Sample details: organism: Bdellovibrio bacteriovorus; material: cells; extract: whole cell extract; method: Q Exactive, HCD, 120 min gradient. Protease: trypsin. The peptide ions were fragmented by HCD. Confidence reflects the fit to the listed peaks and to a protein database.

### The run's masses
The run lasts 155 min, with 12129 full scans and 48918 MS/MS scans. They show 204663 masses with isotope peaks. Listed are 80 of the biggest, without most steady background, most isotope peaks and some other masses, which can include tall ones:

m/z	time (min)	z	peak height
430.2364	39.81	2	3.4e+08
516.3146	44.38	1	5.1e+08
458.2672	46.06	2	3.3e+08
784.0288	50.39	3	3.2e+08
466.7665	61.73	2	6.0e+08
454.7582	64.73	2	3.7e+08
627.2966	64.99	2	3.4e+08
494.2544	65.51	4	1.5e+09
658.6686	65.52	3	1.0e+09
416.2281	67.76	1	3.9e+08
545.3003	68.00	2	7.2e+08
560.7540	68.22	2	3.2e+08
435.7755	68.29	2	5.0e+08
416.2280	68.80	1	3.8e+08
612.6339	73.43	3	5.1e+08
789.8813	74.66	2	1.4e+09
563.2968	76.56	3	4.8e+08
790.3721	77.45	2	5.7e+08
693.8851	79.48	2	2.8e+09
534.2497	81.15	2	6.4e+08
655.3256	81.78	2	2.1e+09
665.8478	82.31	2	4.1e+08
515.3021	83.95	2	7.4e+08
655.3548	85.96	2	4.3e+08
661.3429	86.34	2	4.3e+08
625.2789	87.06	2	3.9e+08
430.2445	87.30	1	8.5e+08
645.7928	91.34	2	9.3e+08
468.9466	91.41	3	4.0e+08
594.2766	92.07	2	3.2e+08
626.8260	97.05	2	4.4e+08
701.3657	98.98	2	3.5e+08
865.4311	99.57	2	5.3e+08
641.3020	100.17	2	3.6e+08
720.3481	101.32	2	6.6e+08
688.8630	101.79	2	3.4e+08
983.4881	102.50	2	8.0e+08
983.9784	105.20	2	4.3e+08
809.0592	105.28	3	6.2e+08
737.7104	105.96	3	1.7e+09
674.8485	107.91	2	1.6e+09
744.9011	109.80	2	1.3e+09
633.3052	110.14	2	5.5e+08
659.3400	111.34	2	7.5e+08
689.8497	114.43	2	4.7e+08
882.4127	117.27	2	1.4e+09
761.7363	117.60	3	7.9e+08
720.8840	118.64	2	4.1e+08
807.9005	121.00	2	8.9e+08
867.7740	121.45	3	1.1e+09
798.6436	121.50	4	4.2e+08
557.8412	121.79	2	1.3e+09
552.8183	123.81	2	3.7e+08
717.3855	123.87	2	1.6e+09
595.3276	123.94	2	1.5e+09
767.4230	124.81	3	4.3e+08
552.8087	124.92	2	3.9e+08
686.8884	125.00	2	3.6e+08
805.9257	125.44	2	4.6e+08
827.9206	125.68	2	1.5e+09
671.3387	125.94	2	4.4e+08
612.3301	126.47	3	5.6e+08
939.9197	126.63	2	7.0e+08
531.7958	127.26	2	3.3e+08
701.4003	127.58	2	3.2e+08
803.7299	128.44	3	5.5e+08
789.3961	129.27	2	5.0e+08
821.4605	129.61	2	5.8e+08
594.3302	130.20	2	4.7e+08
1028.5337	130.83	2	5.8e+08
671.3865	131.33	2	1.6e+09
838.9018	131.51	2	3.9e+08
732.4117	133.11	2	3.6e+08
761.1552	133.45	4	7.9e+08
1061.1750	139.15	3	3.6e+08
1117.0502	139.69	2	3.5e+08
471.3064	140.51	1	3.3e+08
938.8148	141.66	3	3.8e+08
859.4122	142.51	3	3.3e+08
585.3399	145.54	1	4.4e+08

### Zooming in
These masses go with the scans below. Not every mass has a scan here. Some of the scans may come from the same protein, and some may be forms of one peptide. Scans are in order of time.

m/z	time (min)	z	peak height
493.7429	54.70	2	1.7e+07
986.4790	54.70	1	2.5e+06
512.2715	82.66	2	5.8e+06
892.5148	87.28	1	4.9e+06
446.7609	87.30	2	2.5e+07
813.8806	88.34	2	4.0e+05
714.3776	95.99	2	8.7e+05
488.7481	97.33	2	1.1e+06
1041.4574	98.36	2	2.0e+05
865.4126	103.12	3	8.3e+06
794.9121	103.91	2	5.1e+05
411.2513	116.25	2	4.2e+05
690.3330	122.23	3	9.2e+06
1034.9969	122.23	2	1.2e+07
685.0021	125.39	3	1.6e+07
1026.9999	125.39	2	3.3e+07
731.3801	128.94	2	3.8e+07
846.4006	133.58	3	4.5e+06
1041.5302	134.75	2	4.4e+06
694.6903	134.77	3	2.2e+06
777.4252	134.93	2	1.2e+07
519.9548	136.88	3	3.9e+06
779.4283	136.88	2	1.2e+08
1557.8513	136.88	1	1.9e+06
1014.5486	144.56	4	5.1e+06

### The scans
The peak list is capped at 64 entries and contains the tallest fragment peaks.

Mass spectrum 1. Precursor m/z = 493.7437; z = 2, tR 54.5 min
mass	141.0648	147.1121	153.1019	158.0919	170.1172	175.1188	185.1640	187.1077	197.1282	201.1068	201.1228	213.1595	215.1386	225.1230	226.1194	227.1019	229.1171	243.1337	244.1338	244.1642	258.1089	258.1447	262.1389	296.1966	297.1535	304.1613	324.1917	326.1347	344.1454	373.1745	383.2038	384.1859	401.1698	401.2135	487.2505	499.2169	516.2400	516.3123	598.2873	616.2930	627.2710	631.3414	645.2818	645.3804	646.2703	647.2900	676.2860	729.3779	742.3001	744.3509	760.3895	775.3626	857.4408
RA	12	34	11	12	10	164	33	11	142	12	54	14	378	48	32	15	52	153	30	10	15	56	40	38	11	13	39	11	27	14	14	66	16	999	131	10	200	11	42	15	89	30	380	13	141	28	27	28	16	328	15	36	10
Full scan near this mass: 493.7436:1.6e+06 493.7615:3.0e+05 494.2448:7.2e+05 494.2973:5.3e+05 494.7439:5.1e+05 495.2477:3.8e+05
What each peak is: 175.12 = y1; 304.16 = y2; 401.21 = y3; 516.24 = y4; 645.28 = y5; 744.35 = y6; 857.44 = y7; 243.13 = b2; 158.09 = y1-17; 383.20 = y3-18; 384.19 = y3-17; 499.22 = y4-17; 627.27 = y5-18; 225.12 = b2-18; 324.19 = b3-18; 215.14 = a2; 185.16 = int. LV-28; 201.12 = int. VE-28; 213.16 = int. LV; 227.10 = int. PE; 229.12 = int. VE; 326.13 = int. VED-18; 344.15 = int. VED
Putative IDs:
1. ELVEDPER	secure
From: Dihydrolipoyllysine-residue succinyltransferase component of 2-oxoglutarate dehydrogenase complex (sucB, Q6MJP1)

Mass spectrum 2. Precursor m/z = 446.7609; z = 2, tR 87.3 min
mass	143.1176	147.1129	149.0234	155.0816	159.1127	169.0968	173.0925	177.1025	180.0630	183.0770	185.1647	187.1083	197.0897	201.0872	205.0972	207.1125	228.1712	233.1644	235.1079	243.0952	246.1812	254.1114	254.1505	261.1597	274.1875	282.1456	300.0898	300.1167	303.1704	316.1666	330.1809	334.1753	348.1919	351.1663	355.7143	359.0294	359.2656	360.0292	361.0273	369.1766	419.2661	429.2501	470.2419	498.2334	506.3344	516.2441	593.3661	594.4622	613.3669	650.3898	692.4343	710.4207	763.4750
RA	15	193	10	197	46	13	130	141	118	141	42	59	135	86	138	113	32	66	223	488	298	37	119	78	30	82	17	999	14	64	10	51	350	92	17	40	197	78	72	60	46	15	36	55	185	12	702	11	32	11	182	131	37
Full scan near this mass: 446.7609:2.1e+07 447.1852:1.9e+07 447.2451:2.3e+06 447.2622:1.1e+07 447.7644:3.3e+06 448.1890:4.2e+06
What each peak is: 147.11 = y1; 246.18 = y2; 359.27 = y3; 506.33 = y4; 593.37 = y5; 692.43 = y6; 763.48 = y7; 201.09 = b2; 228.17 = y2-18; 183.08 = b2-18; 282.15 = b3-18; 369.18 = b4-18; 516.24 = b5-18; 173.09 = a2; 316.17 = int. VSF-18; 330.18 = int. SFL-18; 334.18 = int. VSF; 348.19 = int. SFL
Putative IDs:
1. EAVSFLVK	secure
From: Dihydrolipoyllysine-residue succinyltransferase component of 2-oxoglutarate dehydrogenase complex (sucB, Q6MJP1)

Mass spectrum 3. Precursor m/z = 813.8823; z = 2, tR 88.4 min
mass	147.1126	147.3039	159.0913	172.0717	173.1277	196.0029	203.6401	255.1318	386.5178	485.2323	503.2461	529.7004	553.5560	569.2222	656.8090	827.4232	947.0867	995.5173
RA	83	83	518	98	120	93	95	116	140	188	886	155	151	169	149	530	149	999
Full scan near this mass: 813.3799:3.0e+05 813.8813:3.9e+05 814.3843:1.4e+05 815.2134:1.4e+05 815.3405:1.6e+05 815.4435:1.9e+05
What each peak is: 147.11 = y1; 503.25 = y5; 827.42 = y8; 995.52 = y10; 172.07 = b2; 485.23 = y5-18; 159.09 = immonium W
Putative IDs:
1. GNWDGTPAPNLPGDSK at M+1	probable
From: Fibronectin type-III domain-containing protein (Bd3027, Q6MIW8)

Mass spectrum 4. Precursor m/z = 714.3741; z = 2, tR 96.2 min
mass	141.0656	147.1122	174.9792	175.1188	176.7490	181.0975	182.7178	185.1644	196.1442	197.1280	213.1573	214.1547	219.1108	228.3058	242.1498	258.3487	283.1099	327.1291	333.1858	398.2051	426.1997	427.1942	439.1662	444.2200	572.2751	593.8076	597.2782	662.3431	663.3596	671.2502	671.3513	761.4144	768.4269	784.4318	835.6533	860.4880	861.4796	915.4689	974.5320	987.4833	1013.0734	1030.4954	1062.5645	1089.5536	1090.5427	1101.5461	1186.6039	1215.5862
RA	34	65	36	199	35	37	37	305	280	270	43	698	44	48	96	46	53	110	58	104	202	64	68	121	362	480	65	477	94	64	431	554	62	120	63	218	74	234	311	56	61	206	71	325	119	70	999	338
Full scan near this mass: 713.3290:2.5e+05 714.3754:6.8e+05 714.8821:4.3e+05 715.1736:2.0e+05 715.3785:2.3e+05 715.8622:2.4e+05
What each peak is: 175.12 = y1; 444.22 = y4; 572.28 = y6; 671.35 = y7; 784.43 = y8; 915.47 = y9; 1030.50 = y10; 1101.55 = y11; 1215.59 = y13; 213.16 = b2; 427.19 = y4-17; 185.16 = a2
Putative IDs:
1. LVGGADMIVGAPGDR	probable
From: Fibronectin type-III domain-containing protein (Bd3027, Q6MIW8)

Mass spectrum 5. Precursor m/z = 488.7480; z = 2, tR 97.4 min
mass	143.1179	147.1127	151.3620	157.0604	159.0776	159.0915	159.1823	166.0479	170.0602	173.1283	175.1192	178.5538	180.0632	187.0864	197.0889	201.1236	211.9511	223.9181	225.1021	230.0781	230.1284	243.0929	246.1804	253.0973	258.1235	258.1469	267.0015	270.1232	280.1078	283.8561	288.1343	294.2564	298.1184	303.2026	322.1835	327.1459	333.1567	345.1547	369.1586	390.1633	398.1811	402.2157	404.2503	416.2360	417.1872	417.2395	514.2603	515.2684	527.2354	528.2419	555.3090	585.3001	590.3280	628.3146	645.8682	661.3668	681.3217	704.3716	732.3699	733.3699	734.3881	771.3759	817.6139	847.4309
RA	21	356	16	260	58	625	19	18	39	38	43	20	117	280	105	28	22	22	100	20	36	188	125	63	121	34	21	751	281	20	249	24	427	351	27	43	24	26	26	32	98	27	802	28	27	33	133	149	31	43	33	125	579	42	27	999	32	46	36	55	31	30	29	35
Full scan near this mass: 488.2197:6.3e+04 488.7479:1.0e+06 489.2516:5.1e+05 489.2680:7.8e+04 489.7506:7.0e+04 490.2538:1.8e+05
What each peak is: 147.11 = y1; 246.18 = y2; 303.20 = y3; 404.25 = y4; 590.33 = y5; 661.37 = y6; 322.18 = y6-18^2; 298.12 = b2-18; 369.16 = b3-18; 288.13 = a2; 159.08 = int. TG; 230.13 = int. WA-28; 258.12 = int. WA; 258.15 = int. TGV; 327.15 = int. WTG-18; 345.15 = int. WTG; 159.09 = immonium W
Putative IDs:
1. EWAWTGVK	secure
From: Uncharacterized protein (Bd0276, Q6MR25)

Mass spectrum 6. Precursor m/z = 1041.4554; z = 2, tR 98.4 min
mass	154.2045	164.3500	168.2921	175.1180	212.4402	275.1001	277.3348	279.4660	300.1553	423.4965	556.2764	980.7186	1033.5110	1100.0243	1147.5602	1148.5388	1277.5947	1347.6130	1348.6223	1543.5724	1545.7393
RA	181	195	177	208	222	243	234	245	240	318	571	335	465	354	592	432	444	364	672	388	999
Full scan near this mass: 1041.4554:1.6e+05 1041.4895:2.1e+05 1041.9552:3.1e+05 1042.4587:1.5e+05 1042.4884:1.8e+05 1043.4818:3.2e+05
What each peak is: 175.12 = y1; 1033.51 = y9; 1147.56 = y10; 1347.61 = y12; 1545.74 = y14; 275.10 = b2-18
Putative IDs:
1. EYEDPTAENTANWTAVDR	probable
From: Fibronectin type-III domain-containing protein (Bd3027, Q6MIW8)

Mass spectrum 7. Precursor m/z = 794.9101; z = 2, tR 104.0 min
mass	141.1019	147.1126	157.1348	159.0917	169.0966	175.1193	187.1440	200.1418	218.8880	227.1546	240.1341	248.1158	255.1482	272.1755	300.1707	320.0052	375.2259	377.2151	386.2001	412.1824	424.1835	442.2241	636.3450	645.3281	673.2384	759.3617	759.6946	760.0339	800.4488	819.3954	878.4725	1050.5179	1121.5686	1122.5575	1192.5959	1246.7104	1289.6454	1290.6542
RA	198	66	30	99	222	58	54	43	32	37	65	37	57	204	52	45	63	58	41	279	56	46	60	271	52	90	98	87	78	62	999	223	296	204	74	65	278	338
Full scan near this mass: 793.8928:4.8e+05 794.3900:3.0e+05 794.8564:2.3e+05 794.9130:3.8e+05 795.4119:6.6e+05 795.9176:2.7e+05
What each peak is: 175.12 = y1; 377.22 = y3; 878.47 = y7; 1050.52 = y9; 1121.57 = y10; 1192.60 = y11; 1289.65 = y12; 645.33 = y12^2; 300.17 = b2; 272.18 = a2; 141.10 = int. PA-28; 169.10 = int. PA; 240.13 = int. PAA; 412.18 = int. PAAGD; 159.09 = immonium W; 1290.65 = y12+i
Putative IDs:
1. WLPAAGDPQYITTR	secure
From: Fibronectin type-III domain-containing protein (Bd3027, Q6MIW8)

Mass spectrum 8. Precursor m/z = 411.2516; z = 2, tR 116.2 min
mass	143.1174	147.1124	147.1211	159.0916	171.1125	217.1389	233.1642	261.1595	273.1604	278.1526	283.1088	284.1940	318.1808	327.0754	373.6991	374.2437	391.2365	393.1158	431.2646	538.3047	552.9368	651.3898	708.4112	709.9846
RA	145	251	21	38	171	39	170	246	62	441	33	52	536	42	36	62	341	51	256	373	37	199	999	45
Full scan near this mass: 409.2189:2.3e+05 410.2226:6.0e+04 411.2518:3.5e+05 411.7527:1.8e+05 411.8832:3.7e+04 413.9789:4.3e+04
What each peak is: 147.11 = y1; 278.15 = y2; 391.24 = y3; 538.30 = y4; 651.39 = y5; 708.41 = y6; 171.11 = b2; 284.19 = b3; 431.26 = b4; 143.12 = a2; 233.16 = int. LF-28; 261.16 = int. LF; 318.18 = int. GLF; 374.24 = int. LFL
Putative IDs:
1. LGLFLMK	secure
From: Uncharacterized protein (Bd0276, Q6MR25)

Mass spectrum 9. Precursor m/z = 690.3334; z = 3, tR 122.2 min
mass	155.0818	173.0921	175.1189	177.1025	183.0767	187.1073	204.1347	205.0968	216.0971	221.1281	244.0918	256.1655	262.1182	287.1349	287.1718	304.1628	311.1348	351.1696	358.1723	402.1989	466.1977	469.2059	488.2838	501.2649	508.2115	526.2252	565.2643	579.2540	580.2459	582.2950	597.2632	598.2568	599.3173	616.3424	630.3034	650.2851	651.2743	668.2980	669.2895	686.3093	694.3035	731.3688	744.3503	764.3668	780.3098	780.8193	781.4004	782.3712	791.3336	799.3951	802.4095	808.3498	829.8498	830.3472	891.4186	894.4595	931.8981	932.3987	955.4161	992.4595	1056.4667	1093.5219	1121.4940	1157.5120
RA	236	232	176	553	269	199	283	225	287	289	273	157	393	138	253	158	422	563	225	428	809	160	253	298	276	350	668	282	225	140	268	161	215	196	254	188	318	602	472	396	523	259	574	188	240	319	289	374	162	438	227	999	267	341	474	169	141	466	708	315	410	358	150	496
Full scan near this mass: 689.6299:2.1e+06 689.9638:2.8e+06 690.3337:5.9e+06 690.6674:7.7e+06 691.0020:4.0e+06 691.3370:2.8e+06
What each peak is: 204.13 = y2; 351.17 = y3; 466.20 = y4; 565.26 = y5; 694.30 = y6; 808.35 = y7; 955.42 = y8; 1056.47 = y9; 1157.51 = y10; 579.25 = y10^2; 686.31 = b7; 799.40 = b8; 187.11 = y2-17; 287.17 = y3-64; 402.20 = y4-64; 501.26 = y5-64; 744.35 = y7-64; 891.42 = y8-64; 469.21 = y8-18^2; 1093.52 = y10-64; 183.08 = b2-18; 311.13 = b3-18; 526.23 = b5-18; 597.26 = b6-18; 668.30 = b7-18; 669.29 = b7-17; 782.37 = b8-17; 894.46 = b9-18; 173.09 = a2; 216.10 = int. NT; 244.09 = int. NE; 256.17 = int. AAL; 262.12 = int. FN; 287.13 = int. NTA; 358.17 = int. NTAA
Putative IDs:
1. EAQNTAALLTTFNEVDM[+15.9949]GK	secure
From: Dihydrolipoyllysine-residue succinyltransferase component of 2-oxoglutarate dehydrogenase complex (sucB, Q6MJP1)

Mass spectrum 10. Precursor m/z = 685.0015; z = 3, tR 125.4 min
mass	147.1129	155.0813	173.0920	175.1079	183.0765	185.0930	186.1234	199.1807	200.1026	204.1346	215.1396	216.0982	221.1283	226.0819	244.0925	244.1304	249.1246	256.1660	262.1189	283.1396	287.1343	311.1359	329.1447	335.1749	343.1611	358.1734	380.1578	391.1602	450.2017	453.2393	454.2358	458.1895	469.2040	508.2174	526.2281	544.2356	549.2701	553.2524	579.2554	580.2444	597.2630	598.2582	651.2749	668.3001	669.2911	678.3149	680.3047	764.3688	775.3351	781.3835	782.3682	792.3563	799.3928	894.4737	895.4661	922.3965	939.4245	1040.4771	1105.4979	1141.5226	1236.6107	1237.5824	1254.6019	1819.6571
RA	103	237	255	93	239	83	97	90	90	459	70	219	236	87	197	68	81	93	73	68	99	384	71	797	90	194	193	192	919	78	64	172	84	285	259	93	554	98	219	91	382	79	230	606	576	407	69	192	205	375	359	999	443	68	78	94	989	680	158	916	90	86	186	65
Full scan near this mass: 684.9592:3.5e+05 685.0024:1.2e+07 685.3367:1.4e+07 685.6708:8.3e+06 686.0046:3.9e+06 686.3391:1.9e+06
Against scan 9, this peptide measures about 16.00 Da lighter. Shared peaks include scan 9's b8 and y2. Shifted by that mass: scan 9's y3 to 335.17, y4 to 450.20, y5 to 549.27, y6 to 678.31, y7 to 792.36.
What each peak is: 147.11 = y1; 204.13 = y2; 335.17 = y3; 450.20 = y4; 549.27 = y5; 678.31 = y6; 792.36 = y7; 939.42 = y8; 1040.48 = y9; 1141.52 = y10; 1254.60 = y11; 329.14 = b3; 544.24 = b5; 799.39 = b8; 186.12 = y2-18; 775.34 = y7-17; 922.40 = y8-17; 1237.58 = y11-17; 183.08 = b2-18; 311.14 = b3-18; 526.23 = b5-18; 597.26 = b6-18; 668.30 = b7-18; 669.29 = b7-17; 781.38 = b8-18; 782.37 = b8-17; 894.47 = b9-18; 173.09 = a2; 200.10 = int. AQ; 215.14 = int. LT; 216.10 = int. NT; 221.13 = int. TF-28; 226.08 = int. NE-18; 244.09 = int. NE; 244.13 = int. TAA; 249.12 = int. TF; 256.17 = int. AAL; 262.12 = int. FN; 287.13 = int. NTA; 343.16 = int. NEV; 358.17 = int. NTAA; 391.16 = int. FNE; 458.19 = int. NEVD
Putative IDs:
1. EAQNTAALLTTFNEVDMGK	secure
From: Dihydrolipoyllysine-residue succinyltransferase component of 2-oxoglutarate dehydrogenase complex (sucB, Q6MJP1)

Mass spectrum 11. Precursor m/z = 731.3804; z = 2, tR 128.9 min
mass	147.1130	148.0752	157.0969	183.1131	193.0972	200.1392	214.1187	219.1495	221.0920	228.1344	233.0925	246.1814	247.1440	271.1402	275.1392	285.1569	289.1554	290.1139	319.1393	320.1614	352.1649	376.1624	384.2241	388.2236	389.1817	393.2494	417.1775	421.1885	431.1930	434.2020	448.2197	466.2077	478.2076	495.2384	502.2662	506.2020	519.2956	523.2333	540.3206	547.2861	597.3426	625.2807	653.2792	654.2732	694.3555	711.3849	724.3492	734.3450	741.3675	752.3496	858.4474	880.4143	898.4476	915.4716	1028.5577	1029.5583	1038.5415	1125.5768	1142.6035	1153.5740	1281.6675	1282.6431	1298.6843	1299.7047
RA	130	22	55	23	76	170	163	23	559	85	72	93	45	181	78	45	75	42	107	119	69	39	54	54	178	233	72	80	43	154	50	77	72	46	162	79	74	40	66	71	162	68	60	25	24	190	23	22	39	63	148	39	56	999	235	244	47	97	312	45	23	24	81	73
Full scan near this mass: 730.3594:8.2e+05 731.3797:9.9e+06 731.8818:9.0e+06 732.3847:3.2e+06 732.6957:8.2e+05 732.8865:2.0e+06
What each peak is: 147.11 = y1; 246.18 = y2; 393.25 = y3; 540.32 = y4; 597.34 = y5; 711.38 = y6; 858.45 = y7; 915.47 = y8; 1028.56 = y9; 1142.60 = y10; 1298.68 = y12; 221.09 = b2; 320.16 = b3; 434.20 = b4; 547.29 = b5; 694.36 = y6-17; 898.45 = y8-17; 1125.58 = y10-17; 1281.67 = y12-17; 417.18 = b4-17; 734.35 = b7-17; 193.10 = a2; 519.30 = a5; 157.10 = int. GV; 200.14 = int. NL-28; 214.12 = int. VN; 219.15 = int. FV-28; 228.13 = int. NL; 247.14 = int. FV; 271.14 = int. GVN; 285.16 = int. NLG; 319.14 = int. GFN; 352.16 = int. GFF; 376.16 = int. GFNG; 384.22 = int. GVNL; 466.21 = int. FNGF; 1029.56 = y9+i
Putative IDs:
1. YGVNLGFNGFFVK	secure
From: Dihydrolipoyllysine-residue succinyltransferase component of 2-oxoglutarate dehydrogenase complex (sucB, Q6MJP1)

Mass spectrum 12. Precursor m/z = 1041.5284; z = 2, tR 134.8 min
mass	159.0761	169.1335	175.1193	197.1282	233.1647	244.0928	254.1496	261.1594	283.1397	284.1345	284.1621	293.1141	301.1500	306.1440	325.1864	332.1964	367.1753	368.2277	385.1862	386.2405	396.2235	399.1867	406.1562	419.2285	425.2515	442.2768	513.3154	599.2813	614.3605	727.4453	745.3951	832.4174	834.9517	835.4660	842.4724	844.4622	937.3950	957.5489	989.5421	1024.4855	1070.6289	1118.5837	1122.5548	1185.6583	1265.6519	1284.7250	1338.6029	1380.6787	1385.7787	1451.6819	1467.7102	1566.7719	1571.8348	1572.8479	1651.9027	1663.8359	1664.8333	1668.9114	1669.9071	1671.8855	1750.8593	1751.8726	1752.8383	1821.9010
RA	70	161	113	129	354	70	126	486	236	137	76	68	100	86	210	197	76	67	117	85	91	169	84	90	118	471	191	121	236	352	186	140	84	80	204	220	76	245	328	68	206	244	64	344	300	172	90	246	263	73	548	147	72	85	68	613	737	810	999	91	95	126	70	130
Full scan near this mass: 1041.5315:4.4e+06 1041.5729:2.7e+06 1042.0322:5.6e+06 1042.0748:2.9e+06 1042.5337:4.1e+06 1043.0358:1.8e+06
What each peak is: 175.12 = y1; 442.28 = y4; 513.32 = y5; 614.36 = y6; 727.45 = y7; 842.47 = y8; 989.54 = y9; 1118.58 = y10; 1265.65 = y11; 1380.68 = y12; 1467.71 = y13; 1566.77 = y14; 1663.84 = y15; 832.42 = y15^2; 1750.86 = y16; 1821.90 = y17; 261.16 = b2; 332.20 = b3; 419.23 = b4; 425.25 = y4-17; 233.16 = a2; 159.08 = int. AS; 169.13 = int. PV-28; 197.13 = int. PV; 284.16 = int. SPV; 306.14 = int. FAS; 399.19 = int. PVSD; 1664.83 = y15+i; 1751.87 = y16+i
Putative IDs:
1. IFASPVSDFEFDITAPGIR	secure
From: Uncharacterized protein (Bd0276, Q6MR25)

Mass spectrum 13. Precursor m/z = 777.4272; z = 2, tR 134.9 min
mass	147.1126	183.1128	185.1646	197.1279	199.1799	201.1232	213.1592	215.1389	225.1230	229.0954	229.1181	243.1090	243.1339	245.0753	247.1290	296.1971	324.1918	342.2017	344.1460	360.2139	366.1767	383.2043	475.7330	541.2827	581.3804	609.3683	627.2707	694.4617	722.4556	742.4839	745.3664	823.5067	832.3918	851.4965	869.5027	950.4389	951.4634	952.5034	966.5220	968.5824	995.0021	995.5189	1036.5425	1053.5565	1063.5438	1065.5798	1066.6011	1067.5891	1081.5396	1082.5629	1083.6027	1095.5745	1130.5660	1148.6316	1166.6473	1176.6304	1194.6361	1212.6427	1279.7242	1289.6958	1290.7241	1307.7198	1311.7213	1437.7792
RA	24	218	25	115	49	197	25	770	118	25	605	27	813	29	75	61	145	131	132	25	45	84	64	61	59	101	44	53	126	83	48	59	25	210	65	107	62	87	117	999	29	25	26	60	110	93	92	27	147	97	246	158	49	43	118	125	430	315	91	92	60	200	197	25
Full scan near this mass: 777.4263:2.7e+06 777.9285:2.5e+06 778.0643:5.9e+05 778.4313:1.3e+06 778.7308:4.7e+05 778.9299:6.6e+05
Compared with scan 1, this peptide measures about 567.37 Da heavier. Shared peaks include that scan's b2. Moved by the same mass: that scan's y1 to 742.48 (y6 here), y3 to 968.58 (y8 here), y4 to 1083.60 (y9 here), y5 to 1212.64 (y10 here), y6 to 1311.72 (y11 here).
What each peak is: 247.13 = y2; 360.21 = y3; 742.48 = y6; 968.58 = y8; 1083.60 = y9; 1212.64 = y10; 1311.72 = y11; 243.13 = b2; 342.20 = b3; 1081.54 = b9; 541.28 = b9^2; 1194.64 = b10; 1307.72 = b11; 229.12 = y2-18; 1065.58 = y9-18; 225.12 = b2-18; 324.19 = b3-18; 475.73 = b8-18^2; 1063.54 = b9-18; 1176.63 = b10-18; 1289.70 = b11-18; 215.14 = a2; 1053.56 = a9; 1166.65 = a10; 1279.72 = a11; 185.16 = int. LV-28; 213.16 = int. LV; 245.08 = int. ED; 344.15 = int. VED; 383.20 = int. PER; 609.37 = int. PERLL; 722.46 = int. PERLLL
Putative IDs:
1. ELVEDPERLLLEV	secure
From: Dihydrolipoyllysine-residue succinyltransferase component of 2-oxoglutarate dehydrogenase complex (sucB, Q6MJP1)

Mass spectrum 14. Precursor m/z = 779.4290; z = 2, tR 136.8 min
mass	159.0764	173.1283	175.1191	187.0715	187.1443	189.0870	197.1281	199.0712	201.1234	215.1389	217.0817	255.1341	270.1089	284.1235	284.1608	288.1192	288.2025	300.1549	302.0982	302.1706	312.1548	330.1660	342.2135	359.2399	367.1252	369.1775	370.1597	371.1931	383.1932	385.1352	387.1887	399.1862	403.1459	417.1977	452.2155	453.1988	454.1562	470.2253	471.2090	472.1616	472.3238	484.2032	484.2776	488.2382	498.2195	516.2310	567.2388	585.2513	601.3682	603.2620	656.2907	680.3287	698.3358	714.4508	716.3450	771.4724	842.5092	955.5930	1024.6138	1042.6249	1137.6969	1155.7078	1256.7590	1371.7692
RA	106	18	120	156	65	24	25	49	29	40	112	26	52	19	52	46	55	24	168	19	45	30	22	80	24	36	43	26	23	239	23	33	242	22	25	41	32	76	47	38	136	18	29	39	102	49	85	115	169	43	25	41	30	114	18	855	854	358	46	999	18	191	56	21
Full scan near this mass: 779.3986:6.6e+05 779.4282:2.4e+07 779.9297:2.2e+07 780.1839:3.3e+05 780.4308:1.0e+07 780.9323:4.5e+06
What each peak is: 175.12 = y1; 288.20 = y2; 359.24 = y3; 472.32 = y4; 601.37 = y5; 714.45 = y6; 771.47 = y7; 842.51 = y8; 955.59 = y9; 1042.62 = y10; 1155.71 = y11; 1256.76 = y12; 187.07 = b2; 302.10 = b3; 403.15 = b4; 516.23 = b5; 603.26 = b6; 716.35 = b7; 342.21 = y3-17; 1024.61 = y10-18; 1137.70 = y11-18; 385.14 = b4-18; 498.22 = b5-18; 585.25 = b6-18; 698.34 = b7-18; 159.08 = a2; 488.24 = a5; 173.13 = int. LS-28; 187.14 = int. TL-28; 189.09 = int. DT-28; 197.13 = int. TL-18; 199.07 = int. DT-18; 201.12 = int. LS; 215.14 = int. TL; 217.08 = int. DT; 270.11 = int. ADT-18; 284.16 = int. TLS-18; 288.12 = int. ADT; 300.15 = int. GIE; 302.17 = int. TLS; 312.15 = int. DTL-18; 330.17 = int. DTL; 371.19 = int. AGIE; 417.20 = int. DTLS
Putative IDs:
1. DADTLSLAGIELAIR	secure
From: Dihydrolipoyllysine-residue succinyltransferase component of 2-oxoglutarate dehydrogenase complex (sucB, Q6MJP1)

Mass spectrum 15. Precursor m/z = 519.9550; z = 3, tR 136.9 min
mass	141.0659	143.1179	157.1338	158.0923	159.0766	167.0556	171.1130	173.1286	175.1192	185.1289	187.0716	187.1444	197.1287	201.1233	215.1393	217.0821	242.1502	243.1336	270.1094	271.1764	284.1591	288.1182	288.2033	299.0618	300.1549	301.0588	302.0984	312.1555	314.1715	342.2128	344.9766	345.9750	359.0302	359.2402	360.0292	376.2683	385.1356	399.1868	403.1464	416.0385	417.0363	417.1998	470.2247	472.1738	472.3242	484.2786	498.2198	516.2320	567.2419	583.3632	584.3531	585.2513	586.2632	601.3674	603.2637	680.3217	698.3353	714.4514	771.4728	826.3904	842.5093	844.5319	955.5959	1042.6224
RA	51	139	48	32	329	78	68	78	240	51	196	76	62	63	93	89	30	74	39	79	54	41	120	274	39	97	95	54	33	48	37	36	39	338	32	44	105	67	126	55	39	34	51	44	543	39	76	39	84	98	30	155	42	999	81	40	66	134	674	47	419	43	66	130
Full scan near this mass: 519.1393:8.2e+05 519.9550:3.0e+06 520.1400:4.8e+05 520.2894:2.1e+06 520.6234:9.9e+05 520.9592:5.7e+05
Same neutral mass as scan 14, in a different charge state and at about the same time. Shared peaks include scan 14's y3, y4, y5, y6, y7, y8, y9 and y10.
What each peak is: 175.12 = y1; 288.20 = y2; 359.24 = y3; 472.32 = y4; 601.37 = y5; 714.45 = y6; 771.47 = y7; 842.51 = y8; 955.60 = y9; 1042.62 = y10; 187.07 = b2; 302.10 = b3; 403.15 = b4; 516.23 = b5; 603.26 = b6; 158.09 = y1-17; 271.18 = y2-17; 342.21 = y3-17; 385.14 = b4-18; 498.22 = b5-18; 585.25 = b6-18; 698.34 = b7-18; 826.39 = b9-18; 159.08 = a2; 143.12 = int. GI-28; 157.13 = int. LA-28; 171.11 = int. GI; 173.13 = int. LS-28; 185.13 = int. LA; 187.14 = int. TL-28; 197.13 = int. TL-18; 201.12 = int. LS; 215.14 = int. TL; 217.08 = int. DT; 242.15 = int. LAG; 243.13 = int. IE; 270.11 = int. ADT-18; 288.12 = int. ADT; 300.15 = int. GIE; 314.17 = int. ELA; 417.20 = int. DTLS
Putative IDs:
1. DADTLSLAGIELAIR	secure
From: Dihydrolipoyllysine-residue succinyltransferase component of 2-oxoglutarate dehydrogenase complex (sucB, Q6MJP1)

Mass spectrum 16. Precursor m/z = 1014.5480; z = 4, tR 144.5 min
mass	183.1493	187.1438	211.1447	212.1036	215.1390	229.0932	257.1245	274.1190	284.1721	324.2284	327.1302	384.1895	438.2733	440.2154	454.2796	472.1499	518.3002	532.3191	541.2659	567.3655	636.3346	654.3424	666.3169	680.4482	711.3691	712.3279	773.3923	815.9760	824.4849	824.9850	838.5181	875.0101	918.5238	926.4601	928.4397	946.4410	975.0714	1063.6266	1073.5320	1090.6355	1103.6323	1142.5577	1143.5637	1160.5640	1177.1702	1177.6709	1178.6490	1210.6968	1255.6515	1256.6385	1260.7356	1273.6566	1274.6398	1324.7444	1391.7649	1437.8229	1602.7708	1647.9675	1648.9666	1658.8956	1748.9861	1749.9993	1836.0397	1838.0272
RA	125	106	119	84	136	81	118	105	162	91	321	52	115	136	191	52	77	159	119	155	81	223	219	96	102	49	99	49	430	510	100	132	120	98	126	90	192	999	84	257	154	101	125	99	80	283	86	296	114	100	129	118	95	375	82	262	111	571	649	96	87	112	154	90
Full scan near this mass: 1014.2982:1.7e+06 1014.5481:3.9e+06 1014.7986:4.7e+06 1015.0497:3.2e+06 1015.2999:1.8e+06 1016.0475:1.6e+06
What each peak is: 284.17 = y2; 454.28 = y4; 567.37 = y5; 680.45 = y6; 838.52 = y8; 1063.63 = y10; 532.32 = y10^2; 1210.70 = y11; 1324.74 = y12; 1437.82 = y13; 1647.97 = y15; 824.48 = y15^2; 875.01 = y16^2; 1836.04 = y17; 918.52 = y17^2; 975.07 = y18^2; 1103.63 = y21^2; 1177.17 = y22^2; 215.14 = b2; 541.27 = b5; 654.34 = b6; 711.37 = b7; 926.46 = b10; 1073.53 = b11; 1160.56 = b12; 1273.66 = b13; 1602.77 = b17; 815.98 = y15-17^2; 636.33 = b6-18; 1142.56 = b12-18; 1255.65 = b13-18; 187.14 = a2; 183.15 = int. PI-28; 211.14 = int. PI; 212.10 = int. PN; 229.09 = int. NGG; 324.23 = int. PIL; 327.13 = int. PND; 384.19 = int. PQSA; 438.27 = int. PILN; 440.22 = int. PNDL; 824.99 = y15^2+i; 1143.56 = b12-18+i; 1177.67 = y22^2+i; 1648.97 = y15+i
Putative IDs:
1. ITPNDLGGGTFSITNGGVFGSLLSTPILNFPQSAILGLHK at M+1	favoured
2. ITPNDLGGGTFSITN[+0.9840]GGVFGSLLSTPILNFPQSAILGLHK	outside chance
Deamidation and a 13C precursor both add about 1 Da.
From: Dihydrolipoyllysine-residue succinyltransferase component of 2-oxoglutarate dehydrogenase complex (sucB, Q6MJP1)

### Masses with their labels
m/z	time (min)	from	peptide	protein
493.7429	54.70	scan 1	ELVEDPER	sucB
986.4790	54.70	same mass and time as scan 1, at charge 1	ELVEDPER	sucB
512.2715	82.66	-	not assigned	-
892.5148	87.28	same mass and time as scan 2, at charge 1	EAVSFLVK	sucB
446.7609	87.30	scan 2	EAVSFLVK	sucB
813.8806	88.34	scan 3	GNWDGTPAPNLPGDSK at M+1	Fibronectin type-III domain-containing protein (Q6MIW8)
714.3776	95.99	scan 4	LVGGADMIVGAPGDR	Fibronectin type-III domain-containing protein (Q6MIW8)
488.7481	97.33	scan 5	EWAWTGVK	Uncharacterized protein (Q6MR25)
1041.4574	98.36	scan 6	EYEDPTAENTANWTAVDR	Fibronectin type-III domain-containing protein (Q6MIW8)
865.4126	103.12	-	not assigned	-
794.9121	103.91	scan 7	WLPAAGDPQYITTR	Fibronectin type-III domain-containing protein (Q6MIW8)
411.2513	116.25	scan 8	LGLFLMK	Uncharacterized protein (Q6MR25)
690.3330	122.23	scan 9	EAQNTAALLTTFNEVDM[+15.9949]GK	sucB
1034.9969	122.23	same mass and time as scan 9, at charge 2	EAQNTAALLTTFNEVDM[+15.9949]GK	sucB
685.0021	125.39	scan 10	EAQNTAALLTTFNEVDMGK	sucB
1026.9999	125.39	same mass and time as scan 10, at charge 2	EAQNTAALLTTFNEVDMGK	sucB
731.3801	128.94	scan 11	YGVNLGFNGFFVK	sucB
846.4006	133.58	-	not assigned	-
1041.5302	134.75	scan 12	IFASPVSDFEFDITAPGIR	Uncharacterized protein (Q6MR25)
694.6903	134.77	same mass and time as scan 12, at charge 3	IFASPVSDFEFDITAPGIR	Uncharacterized protein (Q6MR25)
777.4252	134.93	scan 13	ELVEDPERLLLEV	sucB
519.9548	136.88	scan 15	DADTLSLAGIELAIR	sucB
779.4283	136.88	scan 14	DADTLSLAGIELAIR	sucB
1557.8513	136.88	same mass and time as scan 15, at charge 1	DADTLSLAGIELAIR	sucB
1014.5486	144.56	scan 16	ITPNDLGGGTFSITNGGVFGSLLSTPILNFPQSAILGLHK at M+1 (uncertain)	sucB

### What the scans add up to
- Scans 1, 2, 9, 10, 11, 13, 14, 15 and 16: 7 peptides of Dihydrolipoyllysine-residue succinyltransferase component of 2-oxoglutarate dehydrogenase complex (sucB, Q6MJP1). These scans cover residues 208-226, 242-254, 300-314, 325-364, 397-404 and 407-419 of its 419 residues.
- Scans 3, 4, 6 and 7: 4 peptides of Fibronectin type-III domain-containing protein (Bd3027, Q6MIW8). These scans cover residues 152-169, 551-566, 641-655 and 1195-1208 of its 1738 residues.
- Scans 5, 8 and 12: 3 peptides of Uncharacterized protein (Bd0276, Q6MR25). These scans cover residues 92-98, 157-175 and 192-199 of its 230 residues.